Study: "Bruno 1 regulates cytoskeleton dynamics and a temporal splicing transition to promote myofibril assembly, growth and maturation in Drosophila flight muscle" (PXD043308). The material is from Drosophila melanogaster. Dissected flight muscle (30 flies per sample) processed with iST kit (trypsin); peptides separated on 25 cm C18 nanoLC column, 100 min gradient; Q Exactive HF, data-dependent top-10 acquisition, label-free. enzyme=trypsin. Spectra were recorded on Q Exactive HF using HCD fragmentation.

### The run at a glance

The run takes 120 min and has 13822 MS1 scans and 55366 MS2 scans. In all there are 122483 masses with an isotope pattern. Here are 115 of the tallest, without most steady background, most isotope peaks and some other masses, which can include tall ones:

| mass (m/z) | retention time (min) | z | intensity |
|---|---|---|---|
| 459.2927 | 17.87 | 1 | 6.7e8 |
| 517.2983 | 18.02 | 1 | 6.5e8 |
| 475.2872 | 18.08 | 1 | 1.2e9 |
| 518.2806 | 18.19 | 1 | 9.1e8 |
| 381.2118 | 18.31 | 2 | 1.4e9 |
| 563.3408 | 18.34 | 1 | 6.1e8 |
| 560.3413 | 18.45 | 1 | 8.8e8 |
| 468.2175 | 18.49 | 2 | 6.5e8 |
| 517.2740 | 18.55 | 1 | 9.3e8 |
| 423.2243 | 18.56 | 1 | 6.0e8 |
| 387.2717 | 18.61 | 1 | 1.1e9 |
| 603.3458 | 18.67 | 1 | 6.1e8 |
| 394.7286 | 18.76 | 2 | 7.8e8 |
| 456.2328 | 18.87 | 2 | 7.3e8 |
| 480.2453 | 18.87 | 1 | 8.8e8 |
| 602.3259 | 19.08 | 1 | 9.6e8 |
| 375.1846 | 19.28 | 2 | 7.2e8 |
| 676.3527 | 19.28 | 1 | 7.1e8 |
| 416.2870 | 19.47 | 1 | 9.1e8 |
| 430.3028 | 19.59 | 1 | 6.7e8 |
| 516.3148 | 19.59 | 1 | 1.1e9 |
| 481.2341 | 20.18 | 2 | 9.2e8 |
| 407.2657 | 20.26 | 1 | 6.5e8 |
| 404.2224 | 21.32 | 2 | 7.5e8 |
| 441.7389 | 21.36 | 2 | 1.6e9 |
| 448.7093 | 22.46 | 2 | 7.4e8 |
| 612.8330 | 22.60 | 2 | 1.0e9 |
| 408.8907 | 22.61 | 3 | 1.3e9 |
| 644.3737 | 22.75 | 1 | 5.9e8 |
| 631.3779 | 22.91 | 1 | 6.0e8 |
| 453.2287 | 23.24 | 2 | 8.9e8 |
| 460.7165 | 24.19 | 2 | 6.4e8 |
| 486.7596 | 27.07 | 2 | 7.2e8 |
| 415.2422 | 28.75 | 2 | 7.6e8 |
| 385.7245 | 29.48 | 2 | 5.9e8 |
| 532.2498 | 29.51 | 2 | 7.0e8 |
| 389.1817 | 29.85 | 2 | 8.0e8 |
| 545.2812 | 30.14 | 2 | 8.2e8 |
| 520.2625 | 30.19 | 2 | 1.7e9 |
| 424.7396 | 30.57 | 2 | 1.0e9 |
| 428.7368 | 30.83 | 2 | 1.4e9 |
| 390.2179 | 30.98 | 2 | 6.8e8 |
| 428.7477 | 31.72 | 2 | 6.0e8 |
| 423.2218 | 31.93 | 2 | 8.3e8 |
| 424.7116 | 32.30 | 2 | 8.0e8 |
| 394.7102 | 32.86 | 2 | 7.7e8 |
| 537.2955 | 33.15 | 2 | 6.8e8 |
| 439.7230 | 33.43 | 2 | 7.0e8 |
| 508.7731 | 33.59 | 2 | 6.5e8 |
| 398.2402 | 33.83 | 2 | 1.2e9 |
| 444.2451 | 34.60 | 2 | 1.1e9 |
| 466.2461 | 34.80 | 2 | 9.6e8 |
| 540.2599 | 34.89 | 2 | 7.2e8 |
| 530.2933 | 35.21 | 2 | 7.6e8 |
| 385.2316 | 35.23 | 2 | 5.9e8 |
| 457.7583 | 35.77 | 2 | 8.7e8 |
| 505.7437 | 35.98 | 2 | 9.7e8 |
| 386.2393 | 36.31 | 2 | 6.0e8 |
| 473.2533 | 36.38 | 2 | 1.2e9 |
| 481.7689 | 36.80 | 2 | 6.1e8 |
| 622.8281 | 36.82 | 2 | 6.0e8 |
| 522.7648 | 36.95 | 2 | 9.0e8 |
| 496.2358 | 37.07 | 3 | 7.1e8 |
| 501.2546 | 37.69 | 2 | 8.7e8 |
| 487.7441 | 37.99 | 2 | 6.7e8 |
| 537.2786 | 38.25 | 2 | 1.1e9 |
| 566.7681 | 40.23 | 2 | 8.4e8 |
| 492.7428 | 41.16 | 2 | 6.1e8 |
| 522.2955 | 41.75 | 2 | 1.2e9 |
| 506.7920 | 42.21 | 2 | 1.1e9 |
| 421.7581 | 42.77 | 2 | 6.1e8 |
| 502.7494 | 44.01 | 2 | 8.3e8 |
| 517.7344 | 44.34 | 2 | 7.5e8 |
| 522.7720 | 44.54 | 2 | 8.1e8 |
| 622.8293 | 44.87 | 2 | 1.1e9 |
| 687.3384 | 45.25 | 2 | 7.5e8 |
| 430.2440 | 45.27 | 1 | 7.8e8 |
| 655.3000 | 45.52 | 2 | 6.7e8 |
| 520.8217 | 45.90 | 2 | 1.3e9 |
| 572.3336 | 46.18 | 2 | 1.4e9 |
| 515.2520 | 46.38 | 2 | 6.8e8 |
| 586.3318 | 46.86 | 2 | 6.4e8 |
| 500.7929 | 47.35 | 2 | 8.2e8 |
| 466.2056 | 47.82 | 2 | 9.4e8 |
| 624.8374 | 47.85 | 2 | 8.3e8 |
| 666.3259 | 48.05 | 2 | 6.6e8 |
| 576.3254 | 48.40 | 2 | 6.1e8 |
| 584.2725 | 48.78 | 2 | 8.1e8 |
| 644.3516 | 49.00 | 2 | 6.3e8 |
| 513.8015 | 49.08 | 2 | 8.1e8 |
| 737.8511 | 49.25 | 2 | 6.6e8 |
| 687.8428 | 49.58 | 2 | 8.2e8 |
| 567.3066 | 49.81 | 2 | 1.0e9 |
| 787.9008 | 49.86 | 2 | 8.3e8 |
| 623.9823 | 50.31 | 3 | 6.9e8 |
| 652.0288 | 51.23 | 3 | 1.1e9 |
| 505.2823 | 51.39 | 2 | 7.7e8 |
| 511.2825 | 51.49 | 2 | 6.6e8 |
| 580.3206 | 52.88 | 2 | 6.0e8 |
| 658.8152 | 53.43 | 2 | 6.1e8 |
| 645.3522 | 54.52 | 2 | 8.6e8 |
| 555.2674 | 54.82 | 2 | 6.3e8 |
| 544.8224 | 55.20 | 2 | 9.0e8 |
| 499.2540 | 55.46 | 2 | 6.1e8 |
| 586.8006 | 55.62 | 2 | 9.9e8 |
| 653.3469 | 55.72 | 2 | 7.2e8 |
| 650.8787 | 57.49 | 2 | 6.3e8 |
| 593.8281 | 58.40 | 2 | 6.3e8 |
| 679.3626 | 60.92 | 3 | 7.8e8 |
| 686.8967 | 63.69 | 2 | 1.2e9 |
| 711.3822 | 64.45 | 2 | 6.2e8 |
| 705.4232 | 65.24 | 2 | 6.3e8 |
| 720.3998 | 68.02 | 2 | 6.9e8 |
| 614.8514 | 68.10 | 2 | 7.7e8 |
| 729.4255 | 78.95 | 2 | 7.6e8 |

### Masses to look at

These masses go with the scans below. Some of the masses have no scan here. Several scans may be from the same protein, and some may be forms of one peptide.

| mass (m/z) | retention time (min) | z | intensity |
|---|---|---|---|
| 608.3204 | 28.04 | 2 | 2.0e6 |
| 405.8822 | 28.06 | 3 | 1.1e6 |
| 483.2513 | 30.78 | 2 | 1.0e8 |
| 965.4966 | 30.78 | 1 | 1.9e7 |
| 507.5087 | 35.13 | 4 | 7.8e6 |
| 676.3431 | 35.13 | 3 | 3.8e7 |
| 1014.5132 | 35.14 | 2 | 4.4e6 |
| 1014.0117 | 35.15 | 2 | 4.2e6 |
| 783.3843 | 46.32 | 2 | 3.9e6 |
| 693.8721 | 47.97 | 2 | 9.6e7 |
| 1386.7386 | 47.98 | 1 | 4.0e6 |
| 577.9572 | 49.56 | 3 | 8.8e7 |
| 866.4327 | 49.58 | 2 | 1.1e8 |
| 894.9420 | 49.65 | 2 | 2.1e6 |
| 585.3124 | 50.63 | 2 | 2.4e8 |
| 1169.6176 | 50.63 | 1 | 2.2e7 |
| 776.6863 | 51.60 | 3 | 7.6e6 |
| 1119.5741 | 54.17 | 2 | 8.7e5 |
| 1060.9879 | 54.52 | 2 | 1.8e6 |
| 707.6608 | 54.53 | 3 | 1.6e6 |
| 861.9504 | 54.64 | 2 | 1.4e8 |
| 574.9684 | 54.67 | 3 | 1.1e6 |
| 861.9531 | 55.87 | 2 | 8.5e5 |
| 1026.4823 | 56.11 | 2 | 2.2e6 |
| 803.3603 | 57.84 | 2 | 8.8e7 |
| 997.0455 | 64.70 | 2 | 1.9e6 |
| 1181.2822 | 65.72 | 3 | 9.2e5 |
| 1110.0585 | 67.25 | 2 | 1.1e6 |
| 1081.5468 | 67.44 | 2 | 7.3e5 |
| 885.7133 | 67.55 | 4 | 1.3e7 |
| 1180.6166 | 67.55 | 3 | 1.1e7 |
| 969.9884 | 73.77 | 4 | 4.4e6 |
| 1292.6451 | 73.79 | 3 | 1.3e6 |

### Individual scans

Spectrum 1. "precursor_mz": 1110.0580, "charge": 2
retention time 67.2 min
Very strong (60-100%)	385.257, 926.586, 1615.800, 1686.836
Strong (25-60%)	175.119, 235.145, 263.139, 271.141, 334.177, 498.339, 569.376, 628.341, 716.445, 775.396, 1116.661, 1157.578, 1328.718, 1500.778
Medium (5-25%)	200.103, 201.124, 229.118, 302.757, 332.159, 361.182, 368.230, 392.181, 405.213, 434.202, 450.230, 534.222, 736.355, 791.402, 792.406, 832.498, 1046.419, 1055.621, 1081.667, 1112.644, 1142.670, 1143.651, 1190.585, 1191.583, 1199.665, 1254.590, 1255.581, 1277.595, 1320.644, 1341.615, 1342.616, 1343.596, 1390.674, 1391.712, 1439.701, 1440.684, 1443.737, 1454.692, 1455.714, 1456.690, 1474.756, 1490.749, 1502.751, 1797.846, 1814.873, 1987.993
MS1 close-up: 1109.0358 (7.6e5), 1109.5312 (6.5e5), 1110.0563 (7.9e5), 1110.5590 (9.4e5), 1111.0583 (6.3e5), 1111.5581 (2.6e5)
Candidate: VYAAQADGDE(cam)SEPIFALPLR
Confidence: 40%
Close rivals: VYAAQADGDESE(cam)PIFALPLR (prob. 35%)
These differ only in where the modification sits.
Ion assignments, assuming the first: 175.119 [y1], 200.103 [internal AQ], 235.145 [a2], 263.139 [b2], 271.141 [internal AAQ], 334.177 [b3], 368.230 [y3-NH3], 385.257 [y3], 405.213 [b4], 434.202 [internal YAAQ], 498.339 [y4], 569.376 [y5], 716.445 [y6], 926.586 [y8], 1055.621 [y9], 1142.670 [y10], 1328.718 [y11], 1443.737 [y12], 1500.778 [y13], 1615.800 [y14], 1686.836 [y15], 1797.846 [y16-NH3], 1814.873 [y16]

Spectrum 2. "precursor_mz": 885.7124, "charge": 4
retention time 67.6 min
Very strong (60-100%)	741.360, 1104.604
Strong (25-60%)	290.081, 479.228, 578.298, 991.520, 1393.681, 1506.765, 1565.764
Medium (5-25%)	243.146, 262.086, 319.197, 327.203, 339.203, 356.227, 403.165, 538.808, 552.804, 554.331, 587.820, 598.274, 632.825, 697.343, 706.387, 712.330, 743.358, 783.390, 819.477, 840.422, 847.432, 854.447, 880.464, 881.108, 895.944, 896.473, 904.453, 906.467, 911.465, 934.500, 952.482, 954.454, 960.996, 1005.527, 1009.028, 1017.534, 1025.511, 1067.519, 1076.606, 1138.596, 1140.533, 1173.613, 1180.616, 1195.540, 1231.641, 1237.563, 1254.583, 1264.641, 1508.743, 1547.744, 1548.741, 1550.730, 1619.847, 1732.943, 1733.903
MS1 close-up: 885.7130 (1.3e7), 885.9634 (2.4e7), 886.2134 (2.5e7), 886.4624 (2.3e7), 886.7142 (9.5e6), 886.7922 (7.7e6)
Candidate: VVQIEHLDGIC(cam)ELIINKPTINDNGIYVC(cam)TAK
Confidence: 99%
Ion assignments: 243.146 [internal NK], 262.086 [internal C(cam)T], 290.081 [internal C(cam)E], 319.197 [y3], 327.203 [b3], 356.227 [internal INK], 403.165 [internal IC(cam)E], 479.228 [y4], 552.804 [b10++], 578.298 [y5], 632.825 [b11++], 697.343 [b12++], 706.387 [b6], 741.360 [y6], 783.390 [y14++], 819.477 [b7], 847.432 [y15++], 854.447 [y7], 895.944 [y16-NH3++], 904.453 [y16++], 911.465 [y8], 934.500 [b8], 952.482 [y17-NH3++], 960.996 [y17++], 991.520 [b9], 1009.028 [y18-NH3++], 1017.534 [y18++], 1025.511 [y9], 1076.606 [a10], 1104.604 [b10], 1138.596 [y20++], 1140.533 [y10], 1180.616 [prec+++], 1237.563 [y11-NH3], 1254.583 [y11], 1264.641 [b11], 1393.681 [b12], 1506.765 [b13], 1547.744 [y14-H2O], 1548.741 [y14-NH3], 1565.764 [y14], 1619.847 [b14], 1732.943 [b15]

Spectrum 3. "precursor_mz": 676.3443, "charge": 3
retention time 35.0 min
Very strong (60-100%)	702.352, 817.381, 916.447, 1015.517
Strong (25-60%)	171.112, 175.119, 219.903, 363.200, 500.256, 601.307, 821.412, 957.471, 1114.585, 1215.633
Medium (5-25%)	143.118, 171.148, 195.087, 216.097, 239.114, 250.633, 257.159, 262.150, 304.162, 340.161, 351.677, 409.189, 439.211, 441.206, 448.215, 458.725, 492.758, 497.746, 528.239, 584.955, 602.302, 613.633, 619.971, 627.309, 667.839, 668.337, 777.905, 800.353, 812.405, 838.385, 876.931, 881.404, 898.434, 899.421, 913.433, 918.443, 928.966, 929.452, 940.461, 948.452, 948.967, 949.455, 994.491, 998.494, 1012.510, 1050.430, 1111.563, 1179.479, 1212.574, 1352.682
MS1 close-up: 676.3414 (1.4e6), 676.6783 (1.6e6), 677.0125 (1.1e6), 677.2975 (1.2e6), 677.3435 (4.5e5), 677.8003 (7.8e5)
Candidate: LGSQSTTHTVVVDTTHTSR
Confidence: 99%
Ion assignments: 143.118 [a2], 171.112 [b2], 175.119 [y1], 216.097 [internal SQ], 239.114 [internal TH], 250.633 [y4++], 262.150 [y2], 340.161 [internal TTH], 351.677 [y6++], 363.200 [y3], 409.189 [y7++], 441.206 [internal TTHT], 448.215 [b9-H2O++], 458.725 [y8++], 497.746 [b10-H2O++], 500.256 [y4], 601.307 [y5], 667.839 [y12-H2O++], 668.337 [y12-NH3++], 702.352 [y6], 777.905 [y14++], 800.353 [y7-NH3], 817.381 [y7], 821.412 [y15++], 876.931 [y16-NH3++], 898.434 [y8-H2O], 899.421 [y8-NH3], 913.433 [b9], 916.447 [y8], 918.443 [b18-NH3++], 928.966 [y17++], 948.452 [y18-H2O++], 948.967 [y18-NH3++], 957.471 [y18++], 994.491 [b10-H2O], 998.494 [y9-NH3], 1012.510 [b10], 1015.517 [y9], 1111.563 [b11], 1114.585 [y10], 1215.633 [y11], 1352.682 [y12]

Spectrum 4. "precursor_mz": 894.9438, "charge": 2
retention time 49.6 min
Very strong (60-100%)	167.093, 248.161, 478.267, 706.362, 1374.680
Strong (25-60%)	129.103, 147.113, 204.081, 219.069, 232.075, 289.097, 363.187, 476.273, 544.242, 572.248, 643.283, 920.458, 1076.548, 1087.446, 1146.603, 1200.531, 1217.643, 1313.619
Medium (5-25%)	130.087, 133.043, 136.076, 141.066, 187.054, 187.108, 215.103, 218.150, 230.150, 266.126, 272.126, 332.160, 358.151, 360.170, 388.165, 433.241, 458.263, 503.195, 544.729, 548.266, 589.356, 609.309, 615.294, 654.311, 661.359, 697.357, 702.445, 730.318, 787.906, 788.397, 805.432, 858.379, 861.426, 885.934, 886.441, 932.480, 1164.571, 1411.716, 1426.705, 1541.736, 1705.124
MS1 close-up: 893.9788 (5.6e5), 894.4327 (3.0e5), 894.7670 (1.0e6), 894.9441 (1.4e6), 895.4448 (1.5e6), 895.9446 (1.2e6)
Candidate: DVYH(cam)ASQNDLILDTK
Confidence: 75%
Ion assignments: 129.103 [y1-H2O], 130.087 [y1-NH3], 136.076 [immonium Y], 147.113 [y1], 187.108 [a2], 215.103 [b2], 230.150 [y2-H2O], 248.161 [y2], 266.126 [internal H(cam)A], 358.151 [internal YH(cam)], 363.187 [y3], 458.263 [y4-H2O], 476.273 [y4], 572.248 [b4], 589.356 [y5], 615.294 [a5], 643.283 [b5], 697.357 [y12-H2O++], 702.445 [y6], 706.362 [y12++], 730.318 [b6], 787.906 [y13++], 858.379 [b7], 885.934 [prec-H2O++], 886.441 [prec-NH3++], 1087.446 [b9], 1146.603 [y10], 1200.531 [b10], 1217.643 [y11], 1313.619 [b11], 1411.716 [y12], 1426.705 [b12], 1541.736 [b13]

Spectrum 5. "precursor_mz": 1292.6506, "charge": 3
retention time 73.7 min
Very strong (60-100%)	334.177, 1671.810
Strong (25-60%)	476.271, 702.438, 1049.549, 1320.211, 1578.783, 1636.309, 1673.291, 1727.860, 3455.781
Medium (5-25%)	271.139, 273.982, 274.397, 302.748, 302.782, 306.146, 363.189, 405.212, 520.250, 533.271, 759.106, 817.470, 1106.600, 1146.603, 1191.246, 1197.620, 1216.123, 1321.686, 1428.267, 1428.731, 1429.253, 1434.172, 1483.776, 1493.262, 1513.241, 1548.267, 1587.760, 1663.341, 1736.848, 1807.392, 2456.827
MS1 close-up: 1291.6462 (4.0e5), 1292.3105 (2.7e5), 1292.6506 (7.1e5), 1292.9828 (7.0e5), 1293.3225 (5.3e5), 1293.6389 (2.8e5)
Candidate: VYAAQADGDESEPIFALPLRDVYHASQNDLILDTK isolated at M+1
Confidence: 90%
Ion assignments: 271.139 [internal AAQ], 306.146 [internal YAA], 334.177 [b3], 363.189 [y3], 405.212 [b4], 476.271 [y4], 533.271 [b5], 702.438 [y6], 817.470 [y7], 1049.549 [y18++], 1146.603 [y10], 1320.211 [y23++], 1428.267 [y25++], 1483.776 [y26-H2O++], 1578.783 [y28++], 1636.309 [y29++], 1671.810 [y30++]

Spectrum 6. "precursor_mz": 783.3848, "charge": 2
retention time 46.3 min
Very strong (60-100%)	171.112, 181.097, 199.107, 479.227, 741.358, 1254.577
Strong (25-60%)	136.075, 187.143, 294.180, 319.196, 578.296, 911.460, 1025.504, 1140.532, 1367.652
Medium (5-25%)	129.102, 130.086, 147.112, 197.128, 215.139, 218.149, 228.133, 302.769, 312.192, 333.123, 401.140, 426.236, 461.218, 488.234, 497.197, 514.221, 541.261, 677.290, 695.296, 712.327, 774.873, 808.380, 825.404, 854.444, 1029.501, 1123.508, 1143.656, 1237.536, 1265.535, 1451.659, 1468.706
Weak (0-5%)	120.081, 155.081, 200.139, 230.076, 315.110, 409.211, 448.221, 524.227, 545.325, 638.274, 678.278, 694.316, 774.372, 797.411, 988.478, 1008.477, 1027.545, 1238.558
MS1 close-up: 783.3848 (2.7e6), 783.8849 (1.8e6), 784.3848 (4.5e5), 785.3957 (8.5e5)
Compared with scan 2, the neutral mass is about 1974.07 Da lighter. The peaks in common include scan 2's y4, y5, y6, y7, y8, y9, y10 and y11.
Candidate: PTINDNGIYVC(cam)TAK
Confidence: 99%
Ion assignments: 129.102 [y1-H2O], 130.086 [y1-NH3], 136.075 [immonium Y], 147.112 [y1], 171.112 [a2], 181.097 [b2-H2O], 187.143 [internal TI-CO], 197.128 [internal TI-H2O], 199.107 [b2], 200.139 [y2-H2O], 215.139 [internal TI], 218.149 [y2], 228.133 [internal IN], 230.076 [internal ND], 294.180 [b3-H2O], 312.192 [b3], 315.110 [internal C(cam)TA-H2O], 319.196 [y3], 333.123 [internal C(cam)TA], 401.140 [internal NDNG], 409.211 [b4-NH3], 426.236 [b4], 448.221 [internal NGIY], 461.218 [y4-H2O], 479.227 [y4], 524.227 [b5-NH3], 541.261 [b5], 578.296 [y5], 638.274 [b6-NH3], 694.316 [b7-H2O], 695.296 [b7-NH3], 712.327 [b7], 741.358 [y6], 774.372 [prec-H2O++], 774.873 [prec-NH3++], 797.411 [a8], 808.380 [b8-NH3], 825.404 [b8], 854.444 [y7], 911.460 [y8], 988.478 [b9], 1008.477 [y9-NH3], 1025.504 [y9], 1123.508 [y10-NH3], 1140.532 [y10], 1237.536 [y11-NH3], 1254.577 [y11], 1367.652 [y12], 1451.659 [y13-NH3], 1468.706 [y13]

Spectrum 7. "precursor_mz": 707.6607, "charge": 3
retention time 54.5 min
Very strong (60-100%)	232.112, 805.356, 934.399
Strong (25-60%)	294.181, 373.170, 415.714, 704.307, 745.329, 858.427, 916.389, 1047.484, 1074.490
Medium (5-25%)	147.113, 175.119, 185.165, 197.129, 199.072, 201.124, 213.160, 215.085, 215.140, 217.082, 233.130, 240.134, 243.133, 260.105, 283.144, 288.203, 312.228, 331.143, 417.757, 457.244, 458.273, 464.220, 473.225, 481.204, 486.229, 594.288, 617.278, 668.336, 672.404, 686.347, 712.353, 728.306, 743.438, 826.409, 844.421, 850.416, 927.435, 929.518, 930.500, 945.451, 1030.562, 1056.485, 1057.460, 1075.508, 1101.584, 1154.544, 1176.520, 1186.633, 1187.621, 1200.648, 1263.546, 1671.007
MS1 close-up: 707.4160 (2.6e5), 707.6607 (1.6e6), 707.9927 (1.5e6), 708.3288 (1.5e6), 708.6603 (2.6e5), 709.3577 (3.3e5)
Candidate: C(cam)VAK(cam)NDLSEIETSC(cam)YFK
Confidence: 70%
Ion assignments: 147.113 [y1], 199.072 [internal SE-H2O], 201.124 [internal LS], 215.140 [internal EI-CO], 217.082 [internal SE], 232.112 [a2], 243.133 [internal EI], 260.105 [b2], 294.181 [y2], 331.143 [b3], 373.170 [b6++], 457.244 [y3], 464.220 [b8-H2O++], 473.225 [b8++], 486.229 [internal AK(cam)ND], 594.288 [b10++], 617.278 [y4], 704.307 [y5], 728.306 [b6-NH3], 745.329 [b6], 805.356 [y6], 858.427 [b7], 916.389 [y7-H2O], 927.435 [b8-H2O], 934.399 [y7], 945.451 [b8], 1047.484 [y8], 1056.485 [b9-H2O], 1057.460 [b9-NH3], 1074.490 [b9], 1176.520 [y9], 1263.546 [y10]

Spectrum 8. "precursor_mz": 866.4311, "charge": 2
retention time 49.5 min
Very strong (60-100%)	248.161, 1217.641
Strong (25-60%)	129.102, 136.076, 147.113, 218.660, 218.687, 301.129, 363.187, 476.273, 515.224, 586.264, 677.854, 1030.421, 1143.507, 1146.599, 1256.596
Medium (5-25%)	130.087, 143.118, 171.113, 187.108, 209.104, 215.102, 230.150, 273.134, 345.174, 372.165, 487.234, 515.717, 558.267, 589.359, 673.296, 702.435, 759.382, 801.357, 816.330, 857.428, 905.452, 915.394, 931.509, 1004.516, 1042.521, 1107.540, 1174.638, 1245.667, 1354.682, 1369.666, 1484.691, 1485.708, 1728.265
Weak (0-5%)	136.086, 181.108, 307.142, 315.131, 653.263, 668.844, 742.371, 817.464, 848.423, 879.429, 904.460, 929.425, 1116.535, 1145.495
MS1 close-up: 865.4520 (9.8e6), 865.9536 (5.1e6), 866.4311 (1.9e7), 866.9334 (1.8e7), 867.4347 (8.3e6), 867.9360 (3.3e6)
Candidate: DVYHASQNDLILDTK
Confidence: 99%
Ion assignments: 129.102 [y1-H2O], 130.087 [y1-NH3], 136.076 [immonium Y], 147.113 [y1], 181.108 [internal HA-CO], 187.108 [a2], 209.104 [internal HA], 215.102 [b2], 230.150 [y2-H2O], 248.161 [y2], 273.134 [internal YH-CO], 301.129 [internal YH], 345.174 [y3-H2O], 363.187 [y3], 372.165 [internal YHA], 476.273 [y4], 515.224 [b4], 515.717 [b9++], 558.267 [a5], 586.264 [b5], 589.359 [y5], 668.844 [y12-H2O++], 673.296 [b6], 677.854 [y12++], 702.435 [y6], 759.382 [y13++], 801.357 [b7], 817.464 [y7], 857.428 [prec-H2O++], 915.394 [b8], 931.509 [y8], 1030.421 [b9], 1042.521 [y9-NH3], 1143.507 [b10], 1146.599 [y10], 1217.641 [y11], 1256.596 [b11], 1354.682 [y12], 1369.666 [b12], 1484.691 [b13]

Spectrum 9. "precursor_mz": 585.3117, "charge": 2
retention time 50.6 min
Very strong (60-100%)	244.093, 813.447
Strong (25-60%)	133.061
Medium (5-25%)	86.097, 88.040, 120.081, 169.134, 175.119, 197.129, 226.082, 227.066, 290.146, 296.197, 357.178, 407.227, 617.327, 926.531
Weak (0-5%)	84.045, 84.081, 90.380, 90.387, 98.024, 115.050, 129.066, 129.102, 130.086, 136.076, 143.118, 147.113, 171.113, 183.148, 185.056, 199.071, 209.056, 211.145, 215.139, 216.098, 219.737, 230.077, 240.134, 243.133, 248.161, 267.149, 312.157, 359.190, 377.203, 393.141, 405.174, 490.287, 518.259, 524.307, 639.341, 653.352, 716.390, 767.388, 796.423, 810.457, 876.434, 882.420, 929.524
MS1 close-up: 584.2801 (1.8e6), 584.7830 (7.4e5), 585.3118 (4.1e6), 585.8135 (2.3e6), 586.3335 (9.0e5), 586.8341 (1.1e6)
Candidate: DQIPVVLDDR
Confidence: 99%
Ion assignments: 84.045 [immonium Q-NH3], 86.097 [immonium L/I], 88.040 [a1], 169.134 [internal PV-CO], 175.119 [y1], 183.148 [internal IP-CO], 197.129 [internal PV], 211.145 [internal IP], 216.098 [a2], 226.082 [b2-H2O], 227.066 [b2-NH3], 244.093 [b2], 290.146 [y2], 296.197 [internal PVV], 357.178 [b3], 405.174 [y3], 407.227 [y7++], 518.259 [y4], 524.307 [internal PVVLD], 617.327 [y5], 716.390 [y6], 796.423 [y7-NH3], 813.447 [y7], 926.531 [y8]

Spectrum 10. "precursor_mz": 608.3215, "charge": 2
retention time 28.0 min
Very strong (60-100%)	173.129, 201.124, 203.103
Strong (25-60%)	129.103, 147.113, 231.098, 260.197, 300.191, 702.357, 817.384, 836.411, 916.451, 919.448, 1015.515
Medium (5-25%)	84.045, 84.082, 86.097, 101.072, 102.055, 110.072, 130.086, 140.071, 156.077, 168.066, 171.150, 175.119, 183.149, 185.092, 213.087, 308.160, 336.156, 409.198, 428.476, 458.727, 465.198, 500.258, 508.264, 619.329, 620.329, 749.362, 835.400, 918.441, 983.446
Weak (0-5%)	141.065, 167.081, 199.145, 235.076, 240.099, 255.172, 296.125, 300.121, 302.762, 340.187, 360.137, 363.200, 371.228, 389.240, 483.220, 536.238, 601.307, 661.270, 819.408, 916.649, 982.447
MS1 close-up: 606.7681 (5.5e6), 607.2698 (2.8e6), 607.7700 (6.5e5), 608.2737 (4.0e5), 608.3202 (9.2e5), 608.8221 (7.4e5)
Relative to scan 3, this peptide measures about 811.38 Da lighter. The peaks in common include that scan's y4, y5, y6, y7, y7++, y8, y8++ and y9. Shifted by that mass: that scan's b10 to 201.124 (b2 here).
Candidate: TVVVDTTHTSR
Confidence: 99%
Ion assignments: 110.072 [immonium H], 173.129 [a2], 175.119 [y1], 201.124 [b2], 300.191 [b3], 363.200 [y3], 409.198 [y7++], 458.727 [y8++], 500.258 [y4], 508.264 [y9++], 601.307 [y5], 702.357 [y6], 817.384 [y7], 916.451 [y8], 1015.515 [y9]

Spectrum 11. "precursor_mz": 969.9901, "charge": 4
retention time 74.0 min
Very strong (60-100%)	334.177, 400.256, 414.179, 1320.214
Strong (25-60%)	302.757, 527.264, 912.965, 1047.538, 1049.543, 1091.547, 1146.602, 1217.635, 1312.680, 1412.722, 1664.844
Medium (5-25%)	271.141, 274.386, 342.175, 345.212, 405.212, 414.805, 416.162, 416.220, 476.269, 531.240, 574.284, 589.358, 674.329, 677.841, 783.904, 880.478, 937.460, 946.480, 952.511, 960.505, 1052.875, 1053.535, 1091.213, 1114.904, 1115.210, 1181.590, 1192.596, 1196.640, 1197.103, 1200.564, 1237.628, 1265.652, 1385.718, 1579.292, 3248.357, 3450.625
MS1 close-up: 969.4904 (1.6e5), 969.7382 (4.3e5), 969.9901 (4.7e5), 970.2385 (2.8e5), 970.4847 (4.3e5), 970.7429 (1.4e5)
Candidate: VYAAQADGDESEPIFALPLRDVYHASQNDLILDTK isolated at M+2
Confidence: 90%
Ion assignments: 271.141 [internal AAQ], 334.177 [b3], 342.175 [internal AAQA], 405.212 [b4], 476.269 [y4], 589.358 [y5], 677.841 [y12++], 880.478 [y23+++], 952.511 [y25+++], 1049.543 [y18++], 1052.875 [y28+++], 1091.213 [y29+++], 1091.547 [y29+++ isotope], 1114.904 [y30+++], 1146.602 [y10], 1217.635 [y11], 1320.214 [y23++]

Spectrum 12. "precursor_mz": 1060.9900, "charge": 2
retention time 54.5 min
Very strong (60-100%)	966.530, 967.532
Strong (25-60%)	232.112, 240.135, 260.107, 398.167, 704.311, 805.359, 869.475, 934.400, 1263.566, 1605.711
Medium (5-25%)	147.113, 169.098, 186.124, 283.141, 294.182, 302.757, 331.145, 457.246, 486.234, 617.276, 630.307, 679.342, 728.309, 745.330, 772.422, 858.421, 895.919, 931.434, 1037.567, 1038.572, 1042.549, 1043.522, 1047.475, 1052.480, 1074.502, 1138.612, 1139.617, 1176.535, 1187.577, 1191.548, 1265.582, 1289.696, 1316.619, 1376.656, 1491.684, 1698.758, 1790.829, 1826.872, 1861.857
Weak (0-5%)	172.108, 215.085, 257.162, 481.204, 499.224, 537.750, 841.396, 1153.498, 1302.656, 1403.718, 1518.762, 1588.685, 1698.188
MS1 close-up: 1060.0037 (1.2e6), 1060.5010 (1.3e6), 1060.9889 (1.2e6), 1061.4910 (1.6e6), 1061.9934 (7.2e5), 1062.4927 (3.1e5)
Candidate: C(cam)VAK(cam)NDLSEIETSC(cam)YFK
Confidence: 90%
Ion assignments: 147.113 [y1], 232.112 [a2], 257.162 [internal AK(cam)], 260.107 [b2], 294.182 [y2], 331.145 [b3], 457.246 [y3], 486.234 [internal AK(cam)ND], 537.750 [b9++], 617.276 [y4], 630.307 [b5], 704.311 [y5], 728.309 [b6-NH3], 745.330 [b6], 805.359 [y6], 841.396 [b7-NH3], 858.421 [b7], 895.919 [y14++], 931.434 [y15++], 934.400 [y7], 1047.475 [y8], 1052.480 [prec-NH3++], 1074.502 [b9], 1176.535 [y9], 1187.577 [b10], 1263.566 [y10], 1316.619 [b11], 1376.656 [y11], 1491.684 [y12], 1588.685 [y13-NH3], 1605.711 [y13], 1790.829 [y14], 1861.857 [y15]

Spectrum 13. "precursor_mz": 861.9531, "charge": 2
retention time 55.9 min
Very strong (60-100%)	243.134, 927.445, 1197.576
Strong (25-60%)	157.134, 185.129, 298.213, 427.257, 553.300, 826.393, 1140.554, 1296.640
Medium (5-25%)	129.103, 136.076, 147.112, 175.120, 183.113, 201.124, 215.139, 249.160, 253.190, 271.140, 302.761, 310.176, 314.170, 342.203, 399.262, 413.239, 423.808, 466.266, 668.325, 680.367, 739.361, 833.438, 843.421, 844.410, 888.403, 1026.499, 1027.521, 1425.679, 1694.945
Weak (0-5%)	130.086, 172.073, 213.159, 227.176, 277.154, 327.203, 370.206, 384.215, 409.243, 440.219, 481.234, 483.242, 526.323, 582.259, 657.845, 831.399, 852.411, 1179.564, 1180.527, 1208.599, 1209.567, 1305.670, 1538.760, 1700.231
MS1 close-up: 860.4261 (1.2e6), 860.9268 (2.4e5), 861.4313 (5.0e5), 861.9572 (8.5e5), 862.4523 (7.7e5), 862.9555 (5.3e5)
Candidate: AILEVGNVTSADSGVYK
Confidence: 99%
Ion assignments: 129.103 [y1-H2O], 130.086 [y1-NH3], 136.076 [immonium Y], 147.112 [y1], 157.134 [a2], 172.073 [internal GN], 183.113 [internal VT-H2O], 185.129 [b2], 201.124 [internal VT], 215.139 [internal LE-CO], 227.176 [internal IL], 243.134 [internal LE], 271.140 [internal VGN], 298.213 [b3], 310.176 [y2], 342.203 [internal LEV], 370.206 [internal VGNV], 399.262 [a4], 409.243 [y3], 427.257 [b4], 466.266 [y4], 526.323 [b5], 553.300 [y5], 668.325 [y6], 680.367 [b7-NH3], 739.361 [y7], 826.393 [y8], 927.445 [y9], 1026.499 [y10], 1140.554 [y11], 1179.564 [y12-H2O], 1197.576 [y12], 1296.640 [y13], 1425.679 [y14], 1538.760 [y15]

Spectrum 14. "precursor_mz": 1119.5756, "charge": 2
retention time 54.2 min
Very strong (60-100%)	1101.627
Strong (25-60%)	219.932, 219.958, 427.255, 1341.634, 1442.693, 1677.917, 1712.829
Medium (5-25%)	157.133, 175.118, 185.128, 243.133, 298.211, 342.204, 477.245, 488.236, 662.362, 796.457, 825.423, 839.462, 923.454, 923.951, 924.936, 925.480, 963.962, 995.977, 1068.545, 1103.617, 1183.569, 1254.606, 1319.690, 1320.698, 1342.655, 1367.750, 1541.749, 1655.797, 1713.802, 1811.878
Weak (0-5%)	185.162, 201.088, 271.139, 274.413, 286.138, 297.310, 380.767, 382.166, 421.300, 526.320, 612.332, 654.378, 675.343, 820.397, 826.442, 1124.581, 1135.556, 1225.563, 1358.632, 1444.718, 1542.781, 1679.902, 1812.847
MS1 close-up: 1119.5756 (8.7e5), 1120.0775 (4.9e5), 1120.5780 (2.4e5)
Against scan 13, this peptide measures about 515.24 Da heavier. The peaks in common include scan 13's b2, b3, b4 and b5. Shifted by that mass: scan 13's y1 to 662.362 (y5 here), y2 to 825.423 (y6 here), y5 to 1068.545 (y9 here), y6 to 1183.569 (y10 here), y7 to 1254.606 (y11 here).
Candidate: AILEVGNVTSADSGVYK(cam)C(cam)VAK
Confidence: 90%
Ion assignments: 157.133 [a2], 185.128 [b2], 271.139 [internal VGN], 286.138 [internal EVG], 298.211 [b3], 427.255 [b4], 477.245 [y4], 526.320 [b5], 662.362 [y5], 796.457 [b8], 825.423 [y6], 1068.545 [y9], 1183.569 [y10], 1254.606 [y11], 1341.634 [y12], 1442.693 [y13], 1541.749 [y14], 1655.797 [y15], 1712.829 [y16], 1811.878 [y17]

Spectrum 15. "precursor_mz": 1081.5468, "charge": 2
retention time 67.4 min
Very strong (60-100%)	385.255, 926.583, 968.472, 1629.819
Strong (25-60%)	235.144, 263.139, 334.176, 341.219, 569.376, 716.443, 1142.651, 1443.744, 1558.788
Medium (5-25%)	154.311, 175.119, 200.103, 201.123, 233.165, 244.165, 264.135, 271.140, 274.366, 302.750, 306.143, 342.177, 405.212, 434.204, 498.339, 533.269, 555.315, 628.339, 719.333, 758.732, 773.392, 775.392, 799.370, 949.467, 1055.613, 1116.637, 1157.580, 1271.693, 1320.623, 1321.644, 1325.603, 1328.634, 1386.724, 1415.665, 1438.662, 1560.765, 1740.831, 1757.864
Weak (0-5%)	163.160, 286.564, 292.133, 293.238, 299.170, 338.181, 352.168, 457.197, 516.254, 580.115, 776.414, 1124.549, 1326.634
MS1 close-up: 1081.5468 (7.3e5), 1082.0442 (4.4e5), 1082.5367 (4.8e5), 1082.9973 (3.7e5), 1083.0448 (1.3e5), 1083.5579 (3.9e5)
Candidate: VYAAQADGDESEPIFALPLR
Confidence: 99%
Ion assignments: 175.119 [y1], 200.103 [internal AQ], 235.144 [a2], 263.139 [b2], 271.140 [internal AAQ], 306.143 [internal YAA], 334.176 [b3], 342.177 [internal AAQA], 385.255 [y3], 405.212 [b4], 434.204 [internal YAAQ], 498.339 [y4], 533.269 [b5], 569.376 [y5], 716.443 [y6], 719.333 [b7], 926.583 [y8], 1055.613 [y9], 1142.651 [y10], 1271.693 [y11], 1386.724 [y12], 1443.744 [y13], 1558.788 [y14], 1629.819 [y15], 1740.831 [y16-NH3], 1757.864 [y16]

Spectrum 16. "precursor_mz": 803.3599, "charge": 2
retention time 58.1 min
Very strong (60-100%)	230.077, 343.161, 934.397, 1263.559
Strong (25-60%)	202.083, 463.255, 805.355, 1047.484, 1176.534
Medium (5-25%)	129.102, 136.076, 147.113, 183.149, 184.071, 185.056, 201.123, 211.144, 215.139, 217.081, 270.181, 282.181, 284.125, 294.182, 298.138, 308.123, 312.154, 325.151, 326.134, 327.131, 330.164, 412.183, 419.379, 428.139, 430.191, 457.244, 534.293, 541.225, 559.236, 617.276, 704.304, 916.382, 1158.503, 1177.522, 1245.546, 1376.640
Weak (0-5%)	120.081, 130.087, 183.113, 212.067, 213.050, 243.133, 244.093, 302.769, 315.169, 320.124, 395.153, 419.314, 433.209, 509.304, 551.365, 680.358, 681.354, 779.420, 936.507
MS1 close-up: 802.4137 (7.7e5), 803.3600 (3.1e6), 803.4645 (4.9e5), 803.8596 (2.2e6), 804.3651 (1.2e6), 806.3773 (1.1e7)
Compared with scan 12, the neutral mass is about 515.26 Da lighter. Shared peaks include scan 12's y4, y5, y6, y7, y8, y9, y10 and y11. Moved by the same mass: scan 12's b7 to 343.161 (b3 here), b9 to 559.236 (b5 here).
Candidate: NDLSEIETSC(cam)YFK
Confidence: 99%
Ion assignments: 120.081 [immonium F], 129.102 [y1-H2O], 130.087 [y1-NH3], 136.076 [immonium Y], 147.113 [y1], 183.113 [internal LS-H2O], 201.123 [internal LS], 202.083 [a2], 212.067 [b2-H2O], 213.050 [b2-NH3], 215.139 [internal EI-CO], 217.081 [internal SE], 230.077 [b2], 243.133 [internal EI], 294.182 [y2], 312.154 [internal LSE-H2O], 315.169 [a3], 325.151 [b3-H2O], 326.134 [b3-NH3], 330.164 [internal LSE], 343.161 [b3], 412.183 [b4-H2O], 430.191 [b4], 457.244 [y3], 541.225 [b5-H2O], 559.236 [b5], 617.276 [y4], 704.304 [y5], 805.355 [y6], 916.382 [y7-H2O], 934.397 [y7], 1047.484 [y8], 1158.503 [y9-H2O], 1176.534 [y9], 1245.546 [y10-H2O], 1263.559 [y10], 1376.640 [y11]

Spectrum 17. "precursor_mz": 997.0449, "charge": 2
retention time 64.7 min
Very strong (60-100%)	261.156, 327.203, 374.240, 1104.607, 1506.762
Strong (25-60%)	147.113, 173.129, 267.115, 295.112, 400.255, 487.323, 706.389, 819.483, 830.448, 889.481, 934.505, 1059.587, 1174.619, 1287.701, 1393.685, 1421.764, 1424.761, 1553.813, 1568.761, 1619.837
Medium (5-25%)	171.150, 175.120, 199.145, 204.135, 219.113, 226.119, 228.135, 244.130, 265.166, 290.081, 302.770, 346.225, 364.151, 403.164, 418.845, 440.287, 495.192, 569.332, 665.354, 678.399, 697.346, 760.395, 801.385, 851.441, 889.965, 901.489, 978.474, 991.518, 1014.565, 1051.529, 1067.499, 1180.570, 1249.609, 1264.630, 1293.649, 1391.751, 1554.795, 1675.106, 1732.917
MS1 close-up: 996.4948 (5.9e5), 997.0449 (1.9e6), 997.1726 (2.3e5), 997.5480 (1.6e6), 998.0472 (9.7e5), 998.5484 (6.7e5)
Against scan 2, the neutral mass is about 1546.75 Da lighter. The peaks in common include scan 2's b9, b10, b11, b12, b12++, b13, b14 and b15.
Candidate: VVQIEHLDGIC(cam)ELIINK
Confidence: 99%
Ion assignments: 147.113 [y1], 171.150 [a2], 199.145 [b2], 228.135 [internal VQ], 244.130 [y2-NH3], 261.156 [y2], 290.081 [internal C(cam)E], 327.203 [b3], 374.240 [y3], 403.164 [internal IC(cam)E], 440.287 [b4], 487.323 [y4], 569.332 [b5], 678.399 [a6], 697.346 [b12++], 706.389 [b6], 819.483 [b7], 889.481 [y7], 934.505 [b8], 991.518 [b9], 1059.587 [y9], 1104.607 [b10], 1174.619 [y10], 1264.630 [b11], 1287.701 [y11], 1393.685 [b12], 1424.761 [y12], 1506.762 [b13], 1553.813 [y13], 1619.837 [b14], 1732.917 [b15]

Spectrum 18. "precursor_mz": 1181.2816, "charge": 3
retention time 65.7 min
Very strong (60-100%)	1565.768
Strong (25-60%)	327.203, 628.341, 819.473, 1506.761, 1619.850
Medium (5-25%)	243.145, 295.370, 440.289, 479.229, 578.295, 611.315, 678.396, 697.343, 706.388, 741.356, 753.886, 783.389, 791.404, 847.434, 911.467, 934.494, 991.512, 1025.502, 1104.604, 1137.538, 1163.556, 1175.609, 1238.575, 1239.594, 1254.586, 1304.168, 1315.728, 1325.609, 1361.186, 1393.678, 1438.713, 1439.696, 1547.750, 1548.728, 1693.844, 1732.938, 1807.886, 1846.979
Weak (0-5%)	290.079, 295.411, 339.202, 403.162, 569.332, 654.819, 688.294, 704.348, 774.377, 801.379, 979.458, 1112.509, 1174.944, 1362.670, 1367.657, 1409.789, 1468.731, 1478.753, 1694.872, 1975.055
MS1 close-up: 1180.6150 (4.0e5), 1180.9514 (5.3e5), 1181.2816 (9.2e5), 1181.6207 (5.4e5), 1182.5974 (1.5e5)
Candidate: VVQIEHLDGIC(cam)ELIINKPTINDNGIYVC(cam)TAK isolated at M+2
Confidence: 99%
Ion assignments: 243.145 [internal NK], 290.079 [internal C(cam)E], 327.203 [b3], 403.162 [internal IC(cam)E], 440.289 [b4], 479.229 [y4], 569.332 [b5], 578.295 [y5], 678.396 [a6], 697.343 [b12++], 706.388 [b6], 741.356 [y6], 753.886 [b13++], 774.377 [y14-H2O++], 783.389 [y14++], 819.473 [b7], 847.434 [y15++], 911.467 [y8], 934.494 [b8], 991.512 [b9], 1025.502 [y9], 1104.604 [b10], 1174.944 [prec-NH3+++], 1254.586 [y11], 1361.186 [y24++], 1367.657 [y12], 1393.678 [b12], 1468.731 [y13], 1506.761 [b13], 1547.750 [y14-H2O], 1548.728 [y14-NH3], 1565.768 [y14], 1619.850 [b14], 1693.844 [y15], 1732.938 [b15], 1807.886 [y16], 1846.979 [b16], 1975.055 [b17]

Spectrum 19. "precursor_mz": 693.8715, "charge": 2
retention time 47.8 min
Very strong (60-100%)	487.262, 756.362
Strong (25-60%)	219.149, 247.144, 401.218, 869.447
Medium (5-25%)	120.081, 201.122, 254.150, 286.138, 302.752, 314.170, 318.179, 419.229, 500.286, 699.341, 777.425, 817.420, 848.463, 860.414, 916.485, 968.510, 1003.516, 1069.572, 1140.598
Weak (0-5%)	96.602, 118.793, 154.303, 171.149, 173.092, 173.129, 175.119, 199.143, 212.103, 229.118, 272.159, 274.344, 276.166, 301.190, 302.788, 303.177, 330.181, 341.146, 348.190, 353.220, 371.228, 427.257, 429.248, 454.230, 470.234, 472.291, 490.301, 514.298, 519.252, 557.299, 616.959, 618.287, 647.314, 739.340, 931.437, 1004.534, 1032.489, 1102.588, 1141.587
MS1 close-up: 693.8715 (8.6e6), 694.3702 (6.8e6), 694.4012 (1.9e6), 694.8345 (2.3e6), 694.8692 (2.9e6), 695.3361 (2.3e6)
Candidate: FVATVIGPDPNTR
Confidence: 99%
Ion assignments: 120.081 [immonium F], 173.092 [internal AT], 173.129 [internal TV-CO], 175.119 [y1], 201.122 [internal TV], 212.103 [internal PN], 219.149 [a2], 247.144 [b2], 254.150 [internal VAT-H2O], 272.159 [internal VAT], 276.166 [y2], 318.179 [b3], 371.228 [internal VATV], 401.218 [b4-H2O], 419.229 [b4], 470.234 [y4-NH3], 487.262 [y4], 500.286 [b5-H2O], 699.341 [y6], 739.340 [y7-NH3], 756.362 [y7], 869.447 [y8], 968.510 [y9], 1069.572 [y10], 1140.598 [y11]
Probable second peptide in the scan: GDIVSVGLQGGETR [z=2] - 286.138 [b3], 519.252 [y5], 647.314 [y6], 817.420 [y8], 916.485 [y9], 1003.516 [y10], 1102.588 [y11]

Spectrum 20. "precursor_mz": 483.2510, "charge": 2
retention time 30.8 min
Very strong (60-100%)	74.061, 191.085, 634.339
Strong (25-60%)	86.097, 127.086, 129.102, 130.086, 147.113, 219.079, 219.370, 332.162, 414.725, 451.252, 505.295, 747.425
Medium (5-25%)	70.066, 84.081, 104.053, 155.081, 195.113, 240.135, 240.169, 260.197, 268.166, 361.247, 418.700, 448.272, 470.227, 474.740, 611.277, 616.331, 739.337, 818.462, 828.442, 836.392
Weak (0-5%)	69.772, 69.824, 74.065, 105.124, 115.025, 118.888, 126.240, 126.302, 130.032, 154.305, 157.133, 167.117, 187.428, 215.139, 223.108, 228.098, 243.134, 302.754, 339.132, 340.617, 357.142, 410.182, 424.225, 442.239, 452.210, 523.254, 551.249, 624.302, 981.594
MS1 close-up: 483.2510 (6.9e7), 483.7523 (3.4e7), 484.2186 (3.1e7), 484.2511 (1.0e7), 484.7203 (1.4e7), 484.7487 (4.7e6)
Candidate: M(ox)ALEGSTIK
Confidence: 99%
Ion assignments: 74.061 [immonium T], 84.081 [immonium K-NH3], 86.097 [immonium L/I], 104.053 [immonium M], 129.102 [y1-H2O], 130.086 [y1-NH3], 147.113 [y1], 155.081 [b2-CH4SO], 191.085 [a2], 215.139 [internal TI], 219.079 [b2], 243.134 [internal LE], 260.197 [y2], 268.166 [b3-CH4SO], 332.162 [b3], 361.247 [y3], 448.272 [y4], 451.252 [prec-CH4SO++], 474.740 [prec-NH3++], 505.295 [y5], 616.331 [y6-H2O], 634.339 [y6], 747.425 [y7], 818.462 [y8]

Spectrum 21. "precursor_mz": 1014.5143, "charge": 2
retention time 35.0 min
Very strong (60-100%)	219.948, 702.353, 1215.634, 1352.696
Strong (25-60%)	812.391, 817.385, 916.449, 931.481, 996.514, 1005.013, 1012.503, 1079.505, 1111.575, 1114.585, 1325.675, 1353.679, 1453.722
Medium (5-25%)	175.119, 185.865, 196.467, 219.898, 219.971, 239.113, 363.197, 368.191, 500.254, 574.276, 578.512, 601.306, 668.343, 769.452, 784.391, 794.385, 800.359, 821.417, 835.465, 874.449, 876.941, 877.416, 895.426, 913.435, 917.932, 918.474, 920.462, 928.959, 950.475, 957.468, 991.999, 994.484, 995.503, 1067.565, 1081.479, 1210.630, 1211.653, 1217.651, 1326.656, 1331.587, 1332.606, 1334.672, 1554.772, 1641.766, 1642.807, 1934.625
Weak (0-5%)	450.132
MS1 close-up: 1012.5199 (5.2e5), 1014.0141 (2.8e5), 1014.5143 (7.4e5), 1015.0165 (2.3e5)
Candidate: LGSQSTTHTVVVDTTHTSR isolated at M+1
Confidence: 99%
Ion assignments: 175.119 [y1], 239.113 [internal TH], 363.197 [y3], 368.191 [b4-H2O], 500.254 [y4], 574.276 [b6], 601.306 [y5], 668.343 [y12-NH3++], 702.353 [y6], 784.391 [a8], 794.385 [b8-H2O], 800.359 [y7-NH3], 812.391 [b8], 817.385 [y7], 821.417 [y15++], 874.449 [b17-H2O++], 876.941 [y16-NH3++], 895.426 [b9-H2O], 913.435 [b9], 916.449 [y8], 928.959 [y17++], 957.468 [y18++], 994.484 [b10-H2O], 1005.013 [prec-H2O++], 1012.503 [b10], 1111.575 [b11], 1114.585 [y10], 1210.630 [b12], 1215.634 [y11], 1325.675 [b13], 1334.672 [y12-H2O], 1352.696 [y12], 1453.722 [y13], 1554.772 [y14]

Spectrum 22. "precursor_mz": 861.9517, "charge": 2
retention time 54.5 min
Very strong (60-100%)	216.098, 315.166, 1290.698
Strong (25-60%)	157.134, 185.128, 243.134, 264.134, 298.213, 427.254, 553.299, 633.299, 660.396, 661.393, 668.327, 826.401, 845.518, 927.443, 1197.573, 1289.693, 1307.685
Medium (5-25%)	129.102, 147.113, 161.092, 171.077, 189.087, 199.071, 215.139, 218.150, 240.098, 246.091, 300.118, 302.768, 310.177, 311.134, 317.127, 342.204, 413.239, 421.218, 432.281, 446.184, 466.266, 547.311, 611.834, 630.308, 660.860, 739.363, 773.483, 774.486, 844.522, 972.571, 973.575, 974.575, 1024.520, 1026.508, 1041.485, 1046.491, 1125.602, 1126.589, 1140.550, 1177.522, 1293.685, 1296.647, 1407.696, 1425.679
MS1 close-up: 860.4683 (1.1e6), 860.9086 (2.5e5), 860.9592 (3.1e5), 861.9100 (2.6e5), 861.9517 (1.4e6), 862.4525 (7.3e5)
Same precursor as scan 13. The peaks in common include scan 13's y7, y8, y9, y10, y11, y12, y13 and y14.
Candidate: AILEVGNVTSADSGVYK
Confidence: 99%
Ion assignments: 129.102 [y1-H2O], 147.113 [y1], 157.134 [a2], 185.128 [b2], 298.213 [b3], 310.177 [y2], 315.166 [internal NVT], 342.204 [internal LEV], 427.254 [b4], 466.266 [y4], 553.299 [y5], 668.327 [y6], 739.363 [y7], 826.401 [y8], 927.443 [y9], 1026.508 [y10], 1140.550 [y11], 1197.573 [y12], 1296.647 [y13], 1425.679 [y14]

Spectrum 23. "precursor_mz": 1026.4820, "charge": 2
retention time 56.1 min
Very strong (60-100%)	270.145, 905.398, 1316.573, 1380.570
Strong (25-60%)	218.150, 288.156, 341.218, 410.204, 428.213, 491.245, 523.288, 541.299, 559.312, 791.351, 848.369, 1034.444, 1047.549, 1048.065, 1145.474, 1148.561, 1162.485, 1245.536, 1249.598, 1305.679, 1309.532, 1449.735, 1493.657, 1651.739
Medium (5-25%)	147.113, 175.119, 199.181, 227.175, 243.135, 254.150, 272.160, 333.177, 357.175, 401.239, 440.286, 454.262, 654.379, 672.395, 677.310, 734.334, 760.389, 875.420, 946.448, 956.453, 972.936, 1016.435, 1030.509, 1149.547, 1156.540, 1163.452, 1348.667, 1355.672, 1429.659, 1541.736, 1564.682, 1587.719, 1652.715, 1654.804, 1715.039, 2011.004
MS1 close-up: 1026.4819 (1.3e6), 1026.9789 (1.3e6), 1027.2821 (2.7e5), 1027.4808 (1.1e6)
Candidate: SSILSAIAM(ox)QEGGGGGESADAK
Confidence: 99%
Ion assignments: 147.113 [y1], 199.181 [internal IL-CO], 218.150 [y2], 227.175 [internal IL], 254.150 [internal LSA-H2O], 270.145 [b3-H2O], 272.160 [internal LSA], 288.156 [b3], 333.177 [y3], 401.239 [b4], 491.245 [y5], 541.299 [b6-H2O], 559.312 [b6], 654.379 [b7-H2O], 672.395 [b7], 677.310 [y7], 734.334 [y8], 791.351 [y9], 848.369 [y10], 905.398 [y11], 1016.435 [y12-H2O], 1034.444 [y12], 1145.474 [y13-NH3], 1162.485 [y13], 1245.536 [y14-CH4SO], 1309.532 [y14], 1316.573 [y15-CH4SO], 1380.570 [y15], 1429.659 [y16-CH4SO], 1493.657 [y16], 1564.682 [y17], 1587.719 [y18-CH4SO], 1651.739 [y18]

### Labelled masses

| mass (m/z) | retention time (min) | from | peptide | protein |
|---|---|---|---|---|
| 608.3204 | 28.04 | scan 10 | TVVVDTTHTSR | Strn-Mlck |
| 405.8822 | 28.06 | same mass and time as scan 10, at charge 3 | TVVVDTTHTSR | Strn-Mlck |
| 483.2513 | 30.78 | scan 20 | M(ox)ALEGSTIK | Strn-Mlck |
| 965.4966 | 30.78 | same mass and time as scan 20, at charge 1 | M(ox)ALEGSTIK | Strn-Mlck |
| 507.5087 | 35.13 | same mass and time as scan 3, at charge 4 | LGSQSTTHTVVVDTTHTSR | Strn-Mlck |
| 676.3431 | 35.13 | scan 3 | LGSQSTTHTVVVDTTHTSR | Strn-Mlck |
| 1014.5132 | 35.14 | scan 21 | LGSQSTTHTVVVDTTHTSR isolated at M+1 | Strn-Mlck |
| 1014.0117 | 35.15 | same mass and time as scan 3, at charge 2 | LGSQSTTHTVVVDTTHTSR | Strn-Mlck |
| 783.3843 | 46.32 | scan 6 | PTINDNGIYVC(cam)TAK | Strn-Mlck |
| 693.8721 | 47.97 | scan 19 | FVATVIGPDPNTR | Strn-Mlck |
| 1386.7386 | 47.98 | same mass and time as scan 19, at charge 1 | FVATVIGPDPNTR | Strn-Mlck |
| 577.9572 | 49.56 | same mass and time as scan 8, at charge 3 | DVYHASQNDLILDTK | Strn-Mlck |
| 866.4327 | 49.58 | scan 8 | DVYHASQNDLILDTK | Strn-Mlck |
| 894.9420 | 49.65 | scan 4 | DVYH(cam)ASQNDLILDTK (uncertain) | Strn-Mlck, if the peptide is right |
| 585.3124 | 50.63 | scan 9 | DQIPVVLDDR | Strn-Mlck |
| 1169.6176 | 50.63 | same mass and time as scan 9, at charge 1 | DQIPVVLDDR | Strn-Mlck |
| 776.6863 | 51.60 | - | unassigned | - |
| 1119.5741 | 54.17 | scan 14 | AILEVGNVTSADSGVYK(cam)C(cam)VAK | Strn-Mlck |
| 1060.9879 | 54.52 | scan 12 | C(cam)VAK(cam)NDLSEIETSC(cam)YFK | Strn-Mlck |
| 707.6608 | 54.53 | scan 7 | C(cam)VAK(cam)NDLSEIETSC(cam)YFK (uncertain) | Strn-Mlck, if the peptide is right |
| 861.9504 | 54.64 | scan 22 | AILEVGNVTSADSGVYK | Strn-Mlck |
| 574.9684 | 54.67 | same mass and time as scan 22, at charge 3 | AILEVGNVTSADSGVYK | Strn-Mlck |
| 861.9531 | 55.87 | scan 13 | AILEVGNVTSADSGVYK | Strn-Mlck |
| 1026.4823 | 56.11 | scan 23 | SSILSAIAM(ox)QEGGGGGESADAK | Strn-Mlck |
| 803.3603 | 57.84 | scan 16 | NDLSEIETSC(cam)YFK | Strn-Mlck |
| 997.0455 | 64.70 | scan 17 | VVQIEHLDGIC(cam)ELIINK | Strn-Mlck |
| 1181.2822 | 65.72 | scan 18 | VVQIEHLDGIC(cam)ELIINKPTINDNGIYVC(cam)TAK isolated at M+2 | Strn-Mlck |
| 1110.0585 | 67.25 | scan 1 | VYAAQADGDE(cam)SEPIFALPLR (only a guess) | Strn-Mlck, if the peptide is right |
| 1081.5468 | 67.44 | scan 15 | VYAAQADGDESEPIFALPLR | Strn-Mlck |
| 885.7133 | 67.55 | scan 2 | VVQIEHLDGIC(cam)ELIINKPTINDNGIYVC(cam)TAK | Strn-Mlck |
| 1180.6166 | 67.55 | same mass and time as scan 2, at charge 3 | VVQIEHLDGIC(cam)ELIINKPTINDNGIYVC(cam)TAK | Strn-Mlck |
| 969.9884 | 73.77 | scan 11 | VYAAQADGDESEPIFALPLRDVYHASQNDLILDTK isolated at M+2 | Strn-Mlck |
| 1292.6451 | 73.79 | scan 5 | VYAAQADGDESEPIFALPLRDVYHASQNDLILDTK isolated at M+1 | Strn-Mlck |

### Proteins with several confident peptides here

- Scans 2, 3, 5, 6, 8, 9, 10, 11, 12, 13, 14, 15, 16, 17, 18, 19, 20, 21, 22 and 23: 16 peptides of Stretchin-Mlck, isoform R (Strn-Mlck, A1ZA73). These scans cover residues 725-746, 769-837, 851-891, 894-912 and 914-935 of its 1918 residues. Scans 1, 4 and 7 may belong here too.